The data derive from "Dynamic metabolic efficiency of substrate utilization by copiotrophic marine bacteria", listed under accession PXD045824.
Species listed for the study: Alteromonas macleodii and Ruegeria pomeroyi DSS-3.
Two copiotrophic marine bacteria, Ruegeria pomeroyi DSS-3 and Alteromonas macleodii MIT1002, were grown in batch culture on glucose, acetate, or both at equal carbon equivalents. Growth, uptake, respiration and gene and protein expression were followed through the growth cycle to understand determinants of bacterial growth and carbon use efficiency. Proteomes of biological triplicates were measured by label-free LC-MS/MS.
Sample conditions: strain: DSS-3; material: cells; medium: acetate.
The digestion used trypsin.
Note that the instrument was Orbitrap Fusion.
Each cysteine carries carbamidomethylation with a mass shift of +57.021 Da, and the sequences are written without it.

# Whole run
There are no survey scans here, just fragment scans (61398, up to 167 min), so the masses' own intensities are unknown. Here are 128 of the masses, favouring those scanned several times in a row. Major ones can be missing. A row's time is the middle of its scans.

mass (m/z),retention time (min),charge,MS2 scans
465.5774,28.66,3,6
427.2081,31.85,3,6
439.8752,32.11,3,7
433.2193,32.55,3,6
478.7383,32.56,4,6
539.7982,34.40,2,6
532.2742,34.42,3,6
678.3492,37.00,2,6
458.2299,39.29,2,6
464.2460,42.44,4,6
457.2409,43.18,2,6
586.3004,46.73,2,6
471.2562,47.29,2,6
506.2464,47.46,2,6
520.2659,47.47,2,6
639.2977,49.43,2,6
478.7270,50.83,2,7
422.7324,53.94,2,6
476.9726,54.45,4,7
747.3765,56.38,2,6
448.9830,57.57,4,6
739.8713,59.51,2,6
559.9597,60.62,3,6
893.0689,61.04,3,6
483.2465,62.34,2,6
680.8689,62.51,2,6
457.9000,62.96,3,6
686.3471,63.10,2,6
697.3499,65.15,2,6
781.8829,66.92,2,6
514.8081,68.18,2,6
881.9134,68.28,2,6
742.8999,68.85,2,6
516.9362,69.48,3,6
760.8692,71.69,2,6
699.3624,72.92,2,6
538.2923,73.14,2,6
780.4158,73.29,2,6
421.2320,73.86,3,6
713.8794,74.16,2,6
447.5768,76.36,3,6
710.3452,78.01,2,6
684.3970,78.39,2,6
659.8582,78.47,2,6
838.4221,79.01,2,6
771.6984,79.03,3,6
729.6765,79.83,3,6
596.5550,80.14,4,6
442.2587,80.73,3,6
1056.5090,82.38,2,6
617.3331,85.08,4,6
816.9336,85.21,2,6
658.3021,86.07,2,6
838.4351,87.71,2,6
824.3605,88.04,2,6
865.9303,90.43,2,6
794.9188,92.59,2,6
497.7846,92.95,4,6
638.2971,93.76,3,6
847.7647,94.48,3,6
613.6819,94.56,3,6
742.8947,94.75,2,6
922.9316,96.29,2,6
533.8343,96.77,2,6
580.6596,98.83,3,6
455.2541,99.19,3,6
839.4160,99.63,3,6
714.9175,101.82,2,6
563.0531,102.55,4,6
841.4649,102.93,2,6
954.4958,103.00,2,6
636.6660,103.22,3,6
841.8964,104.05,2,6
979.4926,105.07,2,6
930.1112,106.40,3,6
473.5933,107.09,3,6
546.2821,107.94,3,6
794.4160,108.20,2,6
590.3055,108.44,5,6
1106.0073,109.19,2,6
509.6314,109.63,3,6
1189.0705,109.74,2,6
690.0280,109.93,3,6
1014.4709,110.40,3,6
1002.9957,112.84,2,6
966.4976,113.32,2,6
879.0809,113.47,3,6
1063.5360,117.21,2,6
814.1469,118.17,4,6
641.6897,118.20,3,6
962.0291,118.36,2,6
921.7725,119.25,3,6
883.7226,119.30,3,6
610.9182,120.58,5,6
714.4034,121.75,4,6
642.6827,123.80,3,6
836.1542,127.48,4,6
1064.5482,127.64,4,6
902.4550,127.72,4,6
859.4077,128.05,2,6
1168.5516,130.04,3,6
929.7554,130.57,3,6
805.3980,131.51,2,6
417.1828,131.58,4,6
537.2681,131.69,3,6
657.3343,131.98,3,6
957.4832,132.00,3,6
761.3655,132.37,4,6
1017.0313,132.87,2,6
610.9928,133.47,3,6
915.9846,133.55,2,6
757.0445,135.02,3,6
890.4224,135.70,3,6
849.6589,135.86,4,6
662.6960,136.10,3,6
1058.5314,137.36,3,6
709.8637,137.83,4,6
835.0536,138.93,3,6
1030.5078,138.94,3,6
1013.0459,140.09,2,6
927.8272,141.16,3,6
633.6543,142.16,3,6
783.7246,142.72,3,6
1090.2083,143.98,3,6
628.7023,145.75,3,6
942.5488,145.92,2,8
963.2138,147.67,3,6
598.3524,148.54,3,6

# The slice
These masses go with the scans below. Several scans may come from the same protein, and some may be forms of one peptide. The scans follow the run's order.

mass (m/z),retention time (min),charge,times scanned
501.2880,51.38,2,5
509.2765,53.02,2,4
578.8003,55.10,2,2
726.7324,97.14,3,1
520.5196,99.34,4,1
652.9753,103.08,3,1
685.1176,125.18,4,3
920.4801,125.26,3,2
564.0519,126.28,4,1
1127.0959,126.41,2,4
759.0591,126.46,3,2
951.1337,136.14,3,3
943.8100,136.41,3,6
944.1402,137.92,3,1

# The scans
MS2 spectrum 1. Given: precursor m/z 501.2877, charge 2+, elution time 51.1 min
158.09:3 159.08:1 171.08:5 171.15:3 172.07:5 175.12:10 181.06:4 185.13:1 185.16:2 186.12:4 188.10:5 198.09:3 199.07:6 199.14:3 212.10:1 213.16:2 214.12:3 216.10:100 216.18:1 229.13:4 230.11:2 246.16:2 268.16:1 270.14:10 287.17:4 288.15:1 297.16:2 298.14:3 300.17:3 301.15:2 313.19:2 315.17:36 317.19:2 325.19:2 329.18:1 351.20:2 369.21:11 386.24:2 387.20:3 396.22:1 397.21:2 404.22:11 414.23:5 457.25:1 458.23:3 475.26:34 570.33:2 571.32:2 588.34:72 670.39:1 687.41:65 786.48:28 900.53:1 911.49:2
Candidate sequences: {"TNVVIASAAR": "99%"}
Source protein: Acetyl-CoA acetyltransferase (phbA, Q5LXA8)
What each peak is:
158.09 y1-17
159.08 int AS
171.15 int VV-28
175.12 y1
185.13 int IA
185.16 int VI-28
186.12 int NV-28
188.10 a2
198.09 b2-18
199.07 b2-17
199.14 int VV
212.10 int ASA-18
213.16 int VI
214.12 int NV
216.10 b2
229.13 y2-17
230.11 int ASA
246.16 y2
287.17 a3
297.16 b3-18
298.14 b3-17
300.17 y3-17
301.15 int ASAA
313.19 int NVV
315.17 b3
317.19 y3
387.20 y4-17
396.22 b4-18
397.21 b4-17
404.22 y4
414.23 b4
457.25 y5-18
458.23 y5-17
475.26 y5
570.33 y6-18
571.32 y6-17
588.34 y6
670.39 y7-17
687.41 y7
786.48 y8
900.53 y9

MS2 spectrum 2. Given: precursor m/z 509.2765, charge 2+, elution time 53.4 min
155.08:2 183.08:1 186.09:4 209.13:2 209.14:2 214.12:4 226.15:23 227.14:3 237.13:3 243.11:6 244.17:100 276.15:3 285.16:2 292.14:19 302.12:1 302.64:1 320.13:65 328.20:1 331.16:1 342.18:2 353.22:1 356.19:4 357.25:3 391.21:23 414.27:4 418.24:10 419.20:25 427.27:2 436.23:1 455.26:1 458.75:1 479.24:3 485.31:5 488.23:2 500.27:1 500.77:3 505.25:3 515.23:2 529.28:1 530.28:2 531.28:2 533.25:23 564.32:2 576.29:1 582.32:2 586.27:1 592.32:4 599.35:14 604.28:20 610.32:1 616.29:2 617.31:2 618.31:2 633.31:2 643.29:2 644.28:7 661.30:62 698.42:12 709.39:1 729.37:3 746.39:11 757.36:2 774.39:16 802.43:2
Candidate sequences: {"(pyro)-QAHVNAGLPK": "99%"}
Source protein: Acetyl-CoA acetyltransferase (phbA, Q5LXA8)
What each peak is:
155.08 a2
183.08 b2
186.09 int NA
209.14 int HV-28
214.12 int VN
226.15 y2-18
227.14 y2-17
237.13 int HV
243.11 int NAG
244.17 y2
285.16 int VNA
292.14 a3
302.12 b3-18
302.64 b6^2+
320.13 b3
331.16 b7^2+
342.18 int VNAG
356.19 int NAGL
357.25 y3
391.21 a4
414.27 y4
418.24 y8^2+
419.20 b4
485.31 y5
500.27 precursor-18^2+
500.77 precursor-17^2+
505.25 a5
515.23 b5-18
533.25 b5
576.29 a6
582.32 y6-17
586.27 b6-18
599.35 y6
604.28 b6
633.31 a7
643.29 b7-18
644.28 b7-17
661.30 b7
698.42 y7
746.39 a8
757.36 b8-17
774.39 b8

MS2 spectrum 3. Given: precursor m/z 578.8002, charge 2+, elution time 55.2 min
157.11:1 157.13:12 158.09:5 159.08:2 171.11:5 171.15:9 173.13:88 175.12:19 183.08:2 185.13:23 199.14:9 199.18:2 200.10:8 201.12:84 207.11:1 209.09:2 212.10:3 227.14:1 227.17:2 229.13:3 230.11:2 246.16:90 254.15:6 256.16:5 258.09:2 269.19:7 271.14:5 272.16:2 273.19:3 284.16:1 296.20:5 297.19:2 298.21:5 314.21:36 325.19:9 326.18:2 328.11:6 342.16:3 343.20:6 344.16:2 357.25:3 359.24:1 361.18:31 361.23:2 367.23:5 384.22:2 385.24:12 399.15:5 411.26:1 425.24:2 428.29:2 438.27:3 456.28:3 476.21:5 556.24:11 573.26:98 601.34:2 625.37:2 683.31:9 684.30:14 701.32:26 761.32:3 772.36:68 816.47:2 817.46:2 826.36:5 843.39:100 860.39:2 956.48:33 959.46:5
Candidate sequences: {"SLIAAQPDDAR": "99%"}
Source protein: Amidohydrolase domain protein (SPO0955, Q5LUU7)
What each peak is:
157.11 y1-18
157.13 int IA-28
158.09 y1-17
173.13 a2
175.12 y1
185.13 int IA
199.18 int LI-28
200.10 int AQ
201.12 b2
227.17 int LI
229.13 y2-17
246.16 y2
256.16 int IAA
271.14 int AAQ
296.20 b3-18
298.21 int LIA
314.21 b3
328.11 int PDD
342.16 y6-18^2+
344.16 y3-17
357.25 a4
361.18 y3
367.23 b4-18
384.22 int IAAQ
385.24 b4
399.15 int PDDA
428.29 a5
438.27 b5-18
456.28 b5
476.21 y4
556.24 y5-17
573.26 y5
683.31 y6-18
684.30 y6-17
701.32 y6
772.36 y7
826.36 y8-17
843.39 y8
956.48 y9

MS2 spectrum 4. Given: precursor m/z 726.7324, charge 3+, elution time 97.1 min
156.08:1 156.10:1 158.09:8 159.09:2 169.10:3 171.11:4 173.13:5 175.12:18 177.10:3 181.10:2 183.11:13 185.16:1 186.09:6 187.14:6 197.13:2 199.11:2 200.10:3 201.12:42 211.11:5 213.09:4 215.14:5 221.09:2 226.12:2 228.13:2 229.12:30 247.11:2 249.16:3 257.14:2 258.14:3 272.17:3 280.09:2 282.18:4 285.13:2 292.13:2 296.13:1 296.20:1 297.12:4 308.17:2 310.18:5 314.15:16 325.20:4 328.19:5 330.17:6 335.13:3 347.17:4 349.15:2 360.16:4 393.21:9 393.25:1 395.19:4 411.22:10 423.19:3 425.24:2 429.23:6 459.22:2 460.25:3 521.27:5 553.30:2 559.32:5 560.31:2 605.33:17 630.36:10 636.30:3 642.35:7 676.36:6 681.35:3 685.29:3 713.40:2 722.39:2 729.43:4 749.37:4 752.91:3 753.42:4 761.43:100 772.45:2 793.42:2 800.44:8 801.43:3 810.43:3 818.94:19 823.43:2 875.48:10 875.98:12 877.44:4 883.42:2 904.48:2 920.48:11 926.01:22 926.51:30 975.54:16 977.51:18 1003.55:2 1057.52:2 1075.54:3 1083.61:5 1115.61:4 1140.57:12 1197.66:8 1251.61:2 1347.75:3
Candidate sequences: {"EVVTLDPARPTAQAVAVLGDR": "99%"}
Source protein: Amidohydrolase domain protein (SPO0955, Q5LUU7)
What each peak is:
158.09 y1-17
169.10 int PA
171.11 int AV
175.12 y1
181.10 int PT-18
187.14 int TL-28
197.13 int TL-18
199.11 int PT
200.10 int AQ
201.12 a2
211.11 b2-18
213.09 int DP
215.14 int TL
229.12 b2
310.18 b3-18
325.20 int PAR
328.19 b3
330.17 int TLD
347.17 y3
411.22 b4-18
429.23 b4
460.25 y4
559.32 y5
630.36 y6
681.35 b13-17^2+
729.43 y7
752.91 y15-17^2+
753.42 y15-17^2+ M+1
761.43 y15^2+
801.43 b16-18^2+
818.94 y16^2+
875.48 y17^2+
875.98 y17^2+ M+1
926.01 y18^2+
926.51 y18^2+ M+1
975.54 y19^2+
1197.66 y12

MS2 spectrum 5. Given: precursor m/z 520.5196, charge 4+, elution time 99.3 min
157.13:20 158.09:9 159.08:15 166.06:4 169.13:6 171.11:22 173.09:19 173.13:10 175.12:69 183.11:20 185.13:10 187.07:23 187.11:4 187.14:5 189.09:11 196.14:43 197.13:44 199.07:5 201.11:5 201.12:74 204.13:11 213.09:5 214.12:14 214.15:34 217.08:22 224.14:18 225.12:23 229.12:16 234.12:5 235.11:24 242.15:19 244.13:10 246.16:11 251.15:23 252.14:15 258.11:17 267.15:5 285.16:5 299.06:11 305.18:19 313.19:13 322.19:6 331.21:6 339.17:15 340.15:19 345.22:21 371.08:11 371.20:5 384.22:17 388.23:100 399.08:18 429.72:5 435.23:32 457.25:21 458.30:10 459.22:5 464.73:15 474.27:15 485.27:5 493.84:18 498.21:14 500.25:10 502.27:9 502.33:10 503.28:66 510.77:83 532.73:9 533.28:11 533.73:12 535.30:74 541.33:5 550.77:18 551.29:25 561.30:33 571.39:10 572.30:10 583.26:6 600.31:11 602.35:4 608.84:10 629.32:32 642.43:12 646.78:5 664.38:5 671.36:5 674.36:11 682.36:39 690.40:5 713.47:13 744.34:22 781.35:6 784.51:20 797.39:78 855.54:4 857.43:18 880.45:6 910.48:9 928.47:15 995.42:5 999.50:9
Candidate sequences: {"IHAAGTLSEVTAALDGHPYR": "99%"}
Source protein: Amidohydrolase domain protein (SPO0955, Q5LUU7)
What each peak is:
158.09 y1-17
175.12 y1
251.15 b2
267.15 b6-18^2+
322.19 b3
435.23 y3
464.73 y8^2+
500.25 y9^2+
533.28 b6-18
550.77 y10^2+
551.29 b6
572.30 y4
600.31 y11^2+
629.32 y5
664.38 b7
744.34 y6
857.43 y7
880.45 b9
928.47 y8
999.50 y9
Likely also present: QLDFFGGVR/2 at m/z 519.77, with b2 242.15, y3 331.21, y4 388.23, y5 535.30, y6 682.36, y7 797.39, y8 910.48

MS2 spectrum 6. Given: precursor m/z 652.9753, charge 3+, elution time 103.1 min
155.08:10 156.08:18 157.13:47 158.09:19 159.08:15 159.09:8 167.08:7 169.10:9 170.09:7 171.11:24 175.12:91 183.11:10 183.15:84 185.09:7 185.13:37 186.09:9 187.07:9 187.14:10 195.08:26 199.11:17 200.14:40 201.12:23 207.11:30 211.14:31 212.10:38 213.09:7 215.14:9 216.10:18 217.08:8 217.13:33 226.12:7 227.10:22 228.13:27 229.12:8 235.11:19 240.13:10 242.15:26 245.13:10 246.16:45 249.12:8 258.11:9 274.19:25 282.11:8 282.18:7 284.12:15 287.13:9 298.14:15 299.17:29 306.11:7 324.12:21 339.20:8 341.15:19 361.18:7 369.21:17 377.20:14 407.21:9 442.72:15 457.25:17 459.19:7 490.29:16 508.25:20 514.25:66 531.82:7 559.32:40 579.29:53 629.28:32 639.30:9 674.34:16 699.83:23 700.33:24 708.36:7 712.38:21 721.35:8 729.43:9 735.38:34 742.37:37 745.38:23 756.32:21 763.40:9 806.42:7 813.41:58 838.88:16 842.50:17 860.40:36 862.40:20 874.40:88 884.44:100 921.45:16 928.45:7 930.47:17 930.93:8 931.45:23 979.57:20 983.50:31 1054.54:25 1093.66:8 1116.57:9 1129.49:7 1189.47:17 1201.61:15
Candidate sequences: {"NPEASQEFAVAALDHAMR": "90%"}
Source protein: Amidohydrolase domain protein (SPO0955, Q5LUU7)
What each peak is:
158.09 y1-17
175.12 y1
195.08 b2-17
212.10 b2
242.15 int AVA
287.13 int ASQ
298.14 int PEA
324.12 b3-17
341.15 b3
377.20 y3
407.21 y7^2+
442.72 y8^2+
514.25 y4
629.28 y5
721.35 y13-17^2+
742.37 y6
756.32 b7
813.41 y7
884.44 y8
983.50 y9
1054.54 y10
1201.61 y11
Likely also present: LANMTDSELHLNIVEVR/3 at m/z 652.00, with b2 185.13, y2 274.19, b3 299.17, y6 729.43, y7 842.50, y8 979.57

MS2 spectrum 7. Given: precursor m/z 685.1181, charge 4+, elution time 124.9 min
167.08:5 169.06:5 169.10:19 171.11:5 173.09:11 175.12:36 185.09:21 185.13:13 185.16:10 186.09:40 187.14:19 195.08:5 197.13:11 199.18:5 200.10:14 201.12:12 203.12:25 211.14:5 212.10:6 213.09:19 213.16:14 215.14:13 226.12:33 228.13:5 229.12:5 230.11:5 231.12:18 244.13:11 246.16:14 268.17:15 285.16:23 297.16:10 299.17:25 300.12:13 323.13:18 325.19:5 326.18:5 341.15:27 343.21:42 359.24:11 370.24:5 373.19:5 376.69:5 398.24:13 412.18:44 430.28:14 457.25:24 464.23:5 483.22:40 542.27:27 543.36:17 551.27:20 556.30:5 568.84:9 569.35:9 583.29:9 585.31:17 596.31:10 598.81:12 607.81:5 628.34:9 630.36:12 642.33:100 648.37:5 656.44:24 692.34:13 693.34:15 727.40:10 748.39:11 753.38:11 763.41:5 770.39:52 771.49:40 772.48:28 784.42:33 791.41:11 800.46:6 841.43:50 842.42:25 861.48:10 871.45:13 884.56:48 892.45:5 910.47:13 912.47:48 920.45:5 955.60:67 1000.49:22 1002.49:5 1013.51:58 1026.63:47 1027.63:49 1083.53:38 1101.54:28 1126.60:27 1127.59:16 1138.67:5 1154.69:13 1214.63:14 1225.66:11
Candidate sequences: {"AGIDKAEVSETILGQVLTAAQGQNPAR": "99%"}
Source protein: Acetyl-CoA acetyltransferase (phbA, Q5LXA8)
What each peak is:
175.12 y1
226.12 int TAA-18
244.13 int TAA
246.16 y2
285.16 int GQV
299.17 int LGQ
326.18 y3-17
343.21 y3
398.24 int LGQV
457.25 y4
542.27 b11-18^2+
551.27 b11^2+
556.30 b6
585.31 y5
598.81 b12-18^2+
607.81 b12^2+
642.33 y6
748.39 b15-17^2+
770.39 y7
784.42 b8
841.43 y8
871.45 b9
912.47 y9
1000.49 b10
1013.51 y10
1083.53 b11-18
1101.54 b11
1126.60 y11
1214.63 b12
1225.66 y12

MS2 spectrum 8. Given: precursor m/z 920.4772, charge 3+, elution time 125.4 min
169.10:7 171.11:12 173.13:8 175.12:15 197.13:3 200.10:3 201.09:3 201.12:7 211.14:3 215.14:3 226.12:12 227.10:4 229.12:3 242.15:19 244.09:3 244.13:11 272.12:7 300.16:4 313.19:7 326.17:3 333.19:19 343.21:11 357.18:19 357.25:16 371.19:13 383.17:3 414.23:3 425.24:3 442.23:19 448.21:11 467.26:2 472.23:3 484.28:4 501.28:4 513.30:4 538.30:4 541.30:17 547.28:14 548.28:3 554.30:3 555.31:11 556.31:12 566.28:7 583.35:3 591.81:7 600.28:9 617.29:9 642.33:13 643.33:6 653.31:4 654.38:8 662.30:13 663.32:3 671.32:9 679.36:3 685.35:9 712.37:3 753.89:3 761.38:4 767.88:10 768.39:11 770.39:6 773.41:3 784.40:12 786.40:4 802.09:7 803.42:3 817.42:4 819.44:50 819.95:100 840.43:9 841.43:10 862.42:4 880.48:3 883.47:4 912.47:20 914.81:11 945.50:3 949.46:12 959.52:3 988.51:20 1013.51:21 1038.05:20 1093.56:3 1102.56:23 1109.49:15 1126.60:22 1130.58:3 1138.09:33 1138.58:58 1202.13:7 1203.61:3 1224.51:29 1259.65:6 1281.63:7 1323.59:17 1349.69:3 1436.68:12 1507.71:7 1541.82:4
Candidate sequences: unidentified

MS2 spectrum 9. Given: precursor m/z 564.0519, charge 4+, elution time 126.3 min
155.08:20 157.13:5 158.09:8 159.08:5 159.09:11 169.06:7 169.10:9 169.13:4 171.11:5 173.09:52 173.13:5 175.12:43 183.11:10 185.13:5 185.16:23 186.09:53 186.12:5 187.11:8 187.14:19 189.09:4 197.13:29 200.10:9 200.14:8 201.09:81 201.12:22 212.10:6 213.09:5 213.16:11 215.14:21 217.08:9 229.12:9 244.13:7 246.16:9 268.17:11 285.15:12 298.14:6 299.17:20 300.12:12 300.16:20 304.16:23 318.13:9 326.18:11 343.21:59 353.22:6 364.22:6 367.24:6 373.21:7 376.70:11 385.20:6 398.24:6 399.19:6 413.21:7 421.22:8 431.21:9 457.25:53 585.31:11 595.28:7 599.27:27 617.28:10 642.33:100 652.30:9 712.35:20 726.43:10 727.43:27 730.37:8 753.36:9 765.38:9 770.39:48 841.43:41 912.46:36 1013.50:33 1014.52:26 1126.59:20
Against scan 7, the neutral mass is about 484.26 Da lighter. Recurring here: scan 7's y4, y5, y6, y7, y8, y9, y10 and y11. Shifted by that mass: that scan's b8 to 300.16 (b3 here), b11 to 617.28 (b6 here), b12 to 730.37 (b7 here).
Candidate sequences: {"AEVSETILGQVLTAAQGQNPAR": "99%"}
Source protein: Acetyl-CoA acetyltransferase (phbA, Q5LXA8)
What each peak is:
158.09 y1-17
169.10 int PA
171.11 int LG
173.09 a2
175.12 y1
185.16 int VL-28
186.09 int GQ
187.11 int VS
187.14 int TI-28
189.09 int SE-28
197.13 int TI-18
200.10 int AQ
201.09 b2
201.12 int EV-28
212.10 int NP
213.16 int VL
215.14 int TI
217.08 int SE
229.12 int EV
244.13 int TAA
246.16 y2
285.15 int GQV
299.17 int LGQ
300.12 int SET-18
300.16 b3
318.13 int SET
326.18 y3-17
343.21 y3
398.24 int LGQV
421.22 y8^2+
431.21 int SETI
457.25 y4
585.31 y5
599.27 b6-18
617.28 b6
642.33 y6
712.35 b7-18
730.37 b7
753.36 y7-17
770.39 y7
841.43 y8
912.46 y9
1013.50 y10
1126.59 y11

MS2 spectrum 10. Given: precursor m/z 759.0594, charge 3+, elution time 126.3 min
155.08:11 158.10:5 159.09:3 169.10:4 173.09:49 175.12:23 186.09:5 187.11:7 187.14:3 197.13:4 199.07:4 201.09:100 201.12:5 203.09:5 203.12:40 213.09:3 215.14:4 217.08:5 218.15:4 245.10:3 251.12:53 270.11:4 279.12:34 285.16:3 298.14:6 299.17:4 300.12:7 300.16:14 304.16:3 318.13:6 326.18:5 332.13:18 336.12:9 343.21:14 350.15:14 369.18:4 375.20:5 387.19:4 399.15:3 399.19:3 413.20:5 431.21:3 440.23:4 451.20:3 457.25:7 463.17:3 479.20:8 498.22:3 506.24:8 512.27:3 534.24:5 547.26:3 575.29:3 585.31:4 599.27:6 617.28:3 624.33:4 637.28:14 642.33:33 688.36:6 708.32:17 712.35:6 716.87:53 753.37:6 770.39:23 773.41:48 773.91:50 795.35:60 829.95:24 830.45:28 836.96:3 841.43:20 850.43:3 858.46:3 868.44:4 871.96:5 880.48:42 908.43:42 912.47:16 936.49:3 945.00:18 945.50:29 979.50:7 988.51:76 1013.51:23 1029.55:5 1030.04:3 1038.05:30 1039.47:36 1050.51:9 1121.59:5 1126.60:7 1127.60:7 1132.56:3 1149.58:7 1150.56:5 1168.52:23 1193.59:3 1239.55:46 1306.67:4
Candidate sequences: none found

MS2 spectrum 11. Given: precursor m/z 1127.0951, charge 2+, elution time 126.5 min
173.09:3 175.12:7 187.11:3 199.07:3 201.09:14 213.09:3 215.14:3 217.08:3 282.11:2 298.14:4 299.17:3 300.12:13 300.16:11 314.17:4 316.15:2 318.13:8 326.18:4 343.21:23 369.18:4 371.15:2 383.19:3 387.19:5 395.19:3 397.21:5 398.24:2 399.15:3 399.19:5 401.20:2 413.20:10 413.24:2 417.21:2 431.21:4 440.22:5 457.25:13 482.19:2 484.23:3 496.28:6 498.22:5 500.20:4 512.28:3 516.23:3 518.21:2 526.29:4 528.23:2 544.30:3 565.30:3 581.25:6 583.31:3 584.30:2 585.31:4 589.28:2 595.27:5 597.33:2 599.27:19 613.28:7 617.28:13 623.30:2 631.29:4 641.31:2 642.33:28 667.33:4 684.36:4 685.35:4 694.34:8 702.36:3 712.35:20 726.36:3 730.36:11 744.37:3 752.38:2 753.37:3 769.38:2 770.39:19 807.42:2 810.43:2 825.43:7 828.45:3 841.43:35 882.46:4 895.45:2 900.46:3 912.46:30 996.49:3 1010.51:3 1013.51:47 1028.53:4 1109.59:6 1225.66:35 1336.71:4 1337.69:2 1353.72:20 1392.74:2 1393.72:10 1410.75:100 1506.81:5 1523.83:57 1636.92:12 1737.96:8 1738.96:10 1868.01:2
Same neutral mass as scan 9, at another charge and at about the same time. Shared peaks include scan 9's y3, y4, y5, y6, y7, y8, y9 and y10.
Candidate sequences: {"AEVSETILGQVLTAAQGQNPAR": "99%"}
Source protein: Acetyl-CoA acetyltransferase (phbA, Q5LXA8)
What each peak is:
173.09 a2
175.12 y1
187.11 int VS
199.07 int SE-18
201.09 b2
215.14 int TI
217.08 int SE
298.14 int EVS-18
299.17 int LGQ
300.12 int SET-18
300.16 b3
316.15 int EVS
318.13 int SET
343.21 y3
369.18 b4-18
387.19 b4
398.24 int LGQV
431.21 int SETI
440.22 y4-17
457.25 y4
498.22 b5-18
516.23 b5
585.31 y5
589.28 a6
599.27 b6-18
617.28 b6
642.33 y6
702.36 a7
712.35 b7-18
730.36 b7
753.37 y7-17
770.39 y7
825.43 b8-18
841.43 y8
882.46 b9-18
900.46 b9
912.46 y9
996.49 y10-17
1010.51 b10-18
1013.51 y10
1028.53 b10
1109.59 b11-18
1225.66 y12
1353.72 y13
1392.74 y14-18
1393.72 y14-17
1410.75 y14
1506.81 y15-17
1523.83 y15
1636.92 y16
1737.96 y17
1738.96 y17 M+1

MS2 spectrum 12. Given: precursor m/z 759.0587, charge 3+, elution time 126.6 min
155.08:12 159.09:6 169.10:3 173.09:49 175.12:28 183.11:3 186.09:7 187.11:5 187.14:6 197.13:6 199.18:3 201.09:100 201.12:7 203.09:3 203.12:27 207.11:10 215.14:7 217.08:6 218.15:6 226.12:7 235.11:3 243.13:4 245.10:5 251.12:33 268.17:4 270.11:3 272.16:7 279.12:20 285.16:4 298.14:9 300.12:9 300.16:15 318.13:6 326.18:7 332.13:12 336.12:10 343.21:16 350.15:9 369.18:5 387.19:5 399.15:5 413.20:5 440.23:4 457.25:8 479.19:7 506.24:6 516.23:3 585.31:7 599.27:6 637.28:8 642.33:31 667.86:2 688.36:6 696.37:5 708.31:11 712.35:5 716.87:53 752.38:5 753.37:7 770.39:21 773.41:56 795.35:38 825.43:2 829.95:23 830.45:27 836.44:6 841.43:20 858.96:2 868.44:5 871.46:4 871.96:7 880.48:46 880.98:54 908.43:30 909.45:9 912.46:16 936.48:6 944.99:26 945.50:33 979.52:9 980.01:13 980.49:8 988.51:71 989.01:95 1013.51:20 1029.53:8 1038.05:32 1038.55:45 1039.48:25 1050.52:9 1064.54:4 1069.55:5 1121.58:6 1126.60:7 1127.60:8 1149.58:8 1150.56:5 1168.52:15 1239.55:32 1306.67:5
Candidate sequences: unidentified

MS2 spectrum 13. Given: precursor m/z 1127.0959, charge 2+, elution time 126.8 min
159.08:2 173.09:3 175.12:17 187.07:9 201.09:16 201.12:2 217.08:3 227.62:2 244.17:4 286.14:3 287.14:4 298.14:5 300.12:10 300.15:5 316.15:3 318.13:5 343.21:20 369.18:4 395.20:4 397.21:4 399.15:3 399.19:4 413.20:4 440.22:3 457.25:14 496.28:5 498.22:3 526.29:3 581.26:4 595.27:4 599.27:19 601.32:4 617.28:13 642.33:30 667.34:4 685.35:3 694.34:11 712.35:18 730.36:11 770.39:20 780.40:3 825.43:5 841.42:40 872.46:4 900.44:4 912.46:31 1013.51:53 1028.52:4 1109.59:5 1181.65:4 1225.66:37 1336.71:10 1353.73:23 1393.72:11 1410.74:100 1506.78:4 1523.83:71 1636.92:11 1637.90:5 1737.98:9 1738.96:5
The same neutral mass as scan 9, in a different charge state. Recurring here: that scan's y1, y3, y4, y6, y7, y8, y9 and y10.
Candidate sequences: {"AEVSETILGQVLTAAQGQNPAR": "99%"}
Source protein: Acetyl-CoA acetyltransferase (phbA, Q5LXA8)
What each peak is:
173.09 a2
175.12 y1
201.09 b2
217.08 int SE
300.12 int SET-18
300.15 b3
318.13 int SET
343.21 y3
369.18 b4-18
440.22 y4-17
457.25 y4
498.22 b5-18
599.27 b6-18
617.28 b6
642.33 y6
712.35 b7-18
730.36 b7
770.39 y7
825.43 b8-18
841.42 y8
912.46 y9
1013.51 y10
1028.52 b10
1109.59 b11-18
1225.66 y12
1353.73 y13
1393.72 y14-17
1410.74 y14
1523.83 y15
1636.92 y16

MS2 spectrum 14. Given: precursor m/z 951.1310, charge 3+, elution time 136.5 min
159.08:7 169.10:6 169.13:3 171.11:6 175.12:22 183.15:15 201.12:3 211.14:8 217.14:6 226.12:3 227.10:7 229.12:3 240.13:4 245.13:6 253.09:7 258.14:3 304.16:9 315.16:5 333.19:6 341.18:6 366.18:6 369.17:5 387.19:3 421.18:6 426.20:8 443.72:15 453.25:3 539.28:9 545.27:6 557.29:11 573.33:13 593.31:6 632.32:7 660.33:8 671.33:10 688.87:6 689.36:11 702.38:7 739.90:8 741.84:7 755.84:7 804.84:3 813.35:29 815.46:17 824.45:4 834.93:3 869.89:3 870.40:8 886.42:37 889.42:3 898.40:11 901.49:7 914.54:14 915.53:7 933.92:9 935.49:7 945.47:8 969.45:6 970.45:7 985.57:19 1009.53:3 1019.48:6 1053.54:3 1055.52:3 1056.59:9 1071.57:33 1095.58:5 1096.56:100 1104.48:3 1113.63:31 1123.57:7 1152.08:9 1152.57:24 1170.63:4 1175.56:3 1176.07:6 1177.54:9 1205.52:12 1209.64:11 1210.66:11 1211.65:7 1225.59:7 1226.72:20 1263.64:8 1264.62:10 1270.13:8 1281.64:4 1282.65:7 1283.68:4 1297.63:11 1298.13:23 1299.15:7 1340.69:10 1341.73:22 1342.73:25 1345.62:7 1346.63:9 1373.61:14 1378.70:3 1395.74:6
Candidate sequences: no confident match

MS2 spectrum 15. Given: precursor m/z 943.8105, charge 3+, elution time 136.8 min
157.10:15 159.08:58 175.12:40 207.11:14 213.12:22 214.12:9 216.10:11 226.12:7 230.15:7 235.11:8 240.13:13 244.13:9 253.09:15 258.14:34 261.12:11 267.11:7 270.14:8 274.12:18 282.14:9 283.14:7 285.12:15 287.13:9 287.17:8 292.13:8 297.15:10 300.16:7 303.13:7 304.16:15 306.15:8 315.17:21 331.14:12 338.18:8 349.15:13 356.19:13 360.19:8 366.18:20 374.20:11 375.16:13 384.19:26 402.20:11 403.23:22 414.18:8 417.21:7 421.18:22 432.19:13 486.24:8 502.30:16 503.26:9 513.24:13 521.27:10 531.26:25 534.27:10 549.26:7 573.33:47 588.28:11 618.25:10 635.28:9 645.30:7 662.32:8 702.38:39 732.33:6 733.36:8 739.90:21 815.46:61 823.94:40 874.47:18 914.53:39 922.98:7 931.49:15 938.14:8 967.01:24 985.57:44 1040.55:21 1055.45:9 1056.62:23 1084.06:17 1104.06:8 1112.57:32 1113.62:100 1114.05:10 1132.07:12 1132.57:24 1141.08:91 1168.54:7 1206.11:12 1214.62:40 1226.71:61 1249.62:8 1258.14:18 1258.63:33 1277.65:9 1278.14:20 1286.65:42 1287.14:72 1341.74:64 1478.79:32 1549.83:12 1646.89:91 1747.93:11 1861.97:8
Candidate sequences: {"TGVGSFGGSFANTPAHDLGAAVLEAVVER": "99%"}
Source protein: Acetyl-CoA acetyltransferase (phbA, Q5LXA8)
What each peak is:
157.10 int GV
159.08 b2
175.12 y1
207.11 int SF-28
214.12 int GVG
216.10 int NT
226.12 int VGS-18
230.15 a3
235.11 int SF
240.13 b3-18
244.13 int VGS
253.09 int HD
258.14 b3
270.14 int TPA
274.12 int GSF-18
282.14 int EAV-18
287.13 y2-17
287.17 y5^2+
292.13 int GSF
297.15 b4-18
300.16 int EAV
304.16 y2
306.15 int PAH
315.17 b4
349.15 int GSFG
366.18 int HDL
374.20 a5
384.19 b5-18
402.20 b5
403.23 y3
421.18 int PAHD
502.30 y4
521.27 a6
531.26 b6-18
549.26 b6
573.33 y5
588.28 b7-18
645.30 b8-18
702.38 y6
732.33 b9-18
739.90 y14^2+
815.46 y7
823.94 y16^2+
874.47 y17^2+
914.53 y8
922.98 y18-17^2+
931.49 y18^2+
938.14 precursor-17^3+
967.01 y19^2+
985.57 y9
1040.55 y20^2+
1084.06 y21^2+
1104.06 y22-17^2+
1112.57 y22^2+
1113.62 y11
1132.07 y23-18^2+
1132.57 y23-17^2+
1141.08 y23^2+
1206.11 y24-17^2+
1214.62 y24^2+
1226.71 y12
1249.62 y25-17^2+
1258.14 y25^2+
1258.63 y25^2+ M+1
1278.14 y26-17^2+
1286.65 y26^2+
1287.14 y26^2+ M+1
1341.74 y13
1478.79 y14
1549.83 y15
1646.89 y16
1747.93 y17
1861.97 y18

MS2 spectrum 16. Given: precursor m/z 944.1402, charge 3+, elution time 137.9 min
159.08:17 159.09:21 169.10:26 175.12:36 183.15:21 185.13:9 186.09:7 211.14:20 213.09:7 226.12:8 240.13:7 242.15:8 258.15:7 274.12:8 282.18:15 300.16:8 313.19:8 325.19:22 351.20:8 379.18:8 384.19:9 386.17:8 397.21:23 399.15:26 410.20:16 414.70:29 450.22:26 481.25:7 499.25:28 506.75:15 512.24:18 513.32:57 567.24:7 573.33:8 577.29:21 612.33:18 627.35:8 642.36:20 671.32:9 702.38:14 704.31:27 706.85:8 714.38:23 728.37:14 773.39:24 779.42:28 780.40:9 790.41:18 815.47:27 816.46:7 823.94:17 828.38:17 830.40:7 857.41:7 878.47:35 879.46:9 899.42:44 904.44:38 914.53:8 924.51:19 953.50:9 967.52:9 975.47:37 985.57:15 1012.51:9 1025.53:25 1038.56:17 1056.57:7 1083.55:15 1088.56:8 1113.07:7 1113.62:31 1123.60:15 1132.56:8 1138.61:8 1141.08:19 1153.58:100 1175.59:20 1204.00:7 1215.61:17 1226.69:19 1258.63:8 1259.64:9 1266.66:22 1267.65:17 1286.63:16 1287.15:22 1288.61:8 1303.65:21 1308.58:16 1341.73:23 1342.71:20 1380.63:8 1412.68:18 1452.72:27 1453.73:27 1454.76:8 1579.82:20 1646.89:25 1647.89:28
Relative to scan 15, this peptide measures about 0.99 Da heavier. Shared peaks include that scan's y7, y8, y9, y11, y12, y13, y16 and y16^2+. Moved by the same mass, divided by the ion's charge: scan 15's y19^2+ to 967.52, y22^2+ to 1113.07, y25^2+ to 1258.63, y26^2+ to 1287.15.
Candidate sequences: {"TGVGSFGGSFAN(deam)TPAHDLGAAVLEAVVER": "75%", "TGVGSFGGSFANTPAHDLGAAVLEAVVER with an M+1 precursor": "15%"}
Source protein: Acetyl-CoA acetyltransferase (phbA, Q5LXA8)
What each peak is (first sequence):
159.08 b2
175.12 y1
240.13 b3-18
258.15 b3
384.19 b5-18
573.33 y5
702.38 y6
815.47 y7
823.94 y16^2+
914.53 y8
967.52 y19^2+
985.57 y9
1113.07 y22^2+
1113.62 y11
1132.56 y23-18^2+
1226.69 y12
1258.63 y25^2+
1287.15 y26^2+
1341.73 y13
1646.89 y16
1647.89 y16 M+1

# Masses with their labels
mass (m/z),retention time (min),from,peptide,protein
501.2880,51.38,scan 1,TNVVIASAAR,phbA
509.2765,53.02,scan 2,(pyro)-QAHVNAGLPK,phbA
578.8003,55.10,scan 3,SLIAAQPDDAR,Amidohydrolase domain protein (Q5LUU7)
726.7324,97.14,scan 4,EVVTLDPARPTAQAVAVLGDR,Amidohydrolase domain protein (Q5LUU7)
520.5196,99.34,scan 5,IHAAGTLSEVTAALDGHPYR,Amidohydrolase domain protein (Q5LUU7)
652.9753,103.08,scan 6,NPEASQEFAVAALDHAMR,Amidohydrolase domain protein (Q5LUU7)
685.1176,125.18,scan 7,AGIDKAEVSETILGQVLTAAQGQNPAR,phbA
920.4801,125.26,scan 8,no label,-
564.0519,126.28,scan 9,AEVSETILGQVLTAAQGQNPAR,phbA
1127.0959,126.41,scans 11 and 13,AEVSETILGQVLTAAQGQNPAR,phbA
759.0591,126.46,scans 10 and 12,no label,-
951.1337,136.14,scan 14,no label,-
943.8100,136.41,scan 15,TGVGSFGGSFANTPAHDLGAAVLEAVVER,phbA
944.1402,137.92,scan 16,TGVGSFGGSFAN(deam)TPAHDLGAAVLEAVVER (uncertain),phbA

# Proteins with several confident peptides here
- Scans 1, 2, 7, 9, 11, 13, 15 and 16: 5 peptides of Acetyl-CoA acetyltransferase (phbA, Q5LXA8). These scans cover residues 2-77 of its 391 residues.
- Scans 3, 4, 5 and 6: 4 peptides of Amidohydrolase domain protein (SPO0955, Q5LUU7). These scans cover residues 53-93, 314-324 and 606-623 of its 631 residues.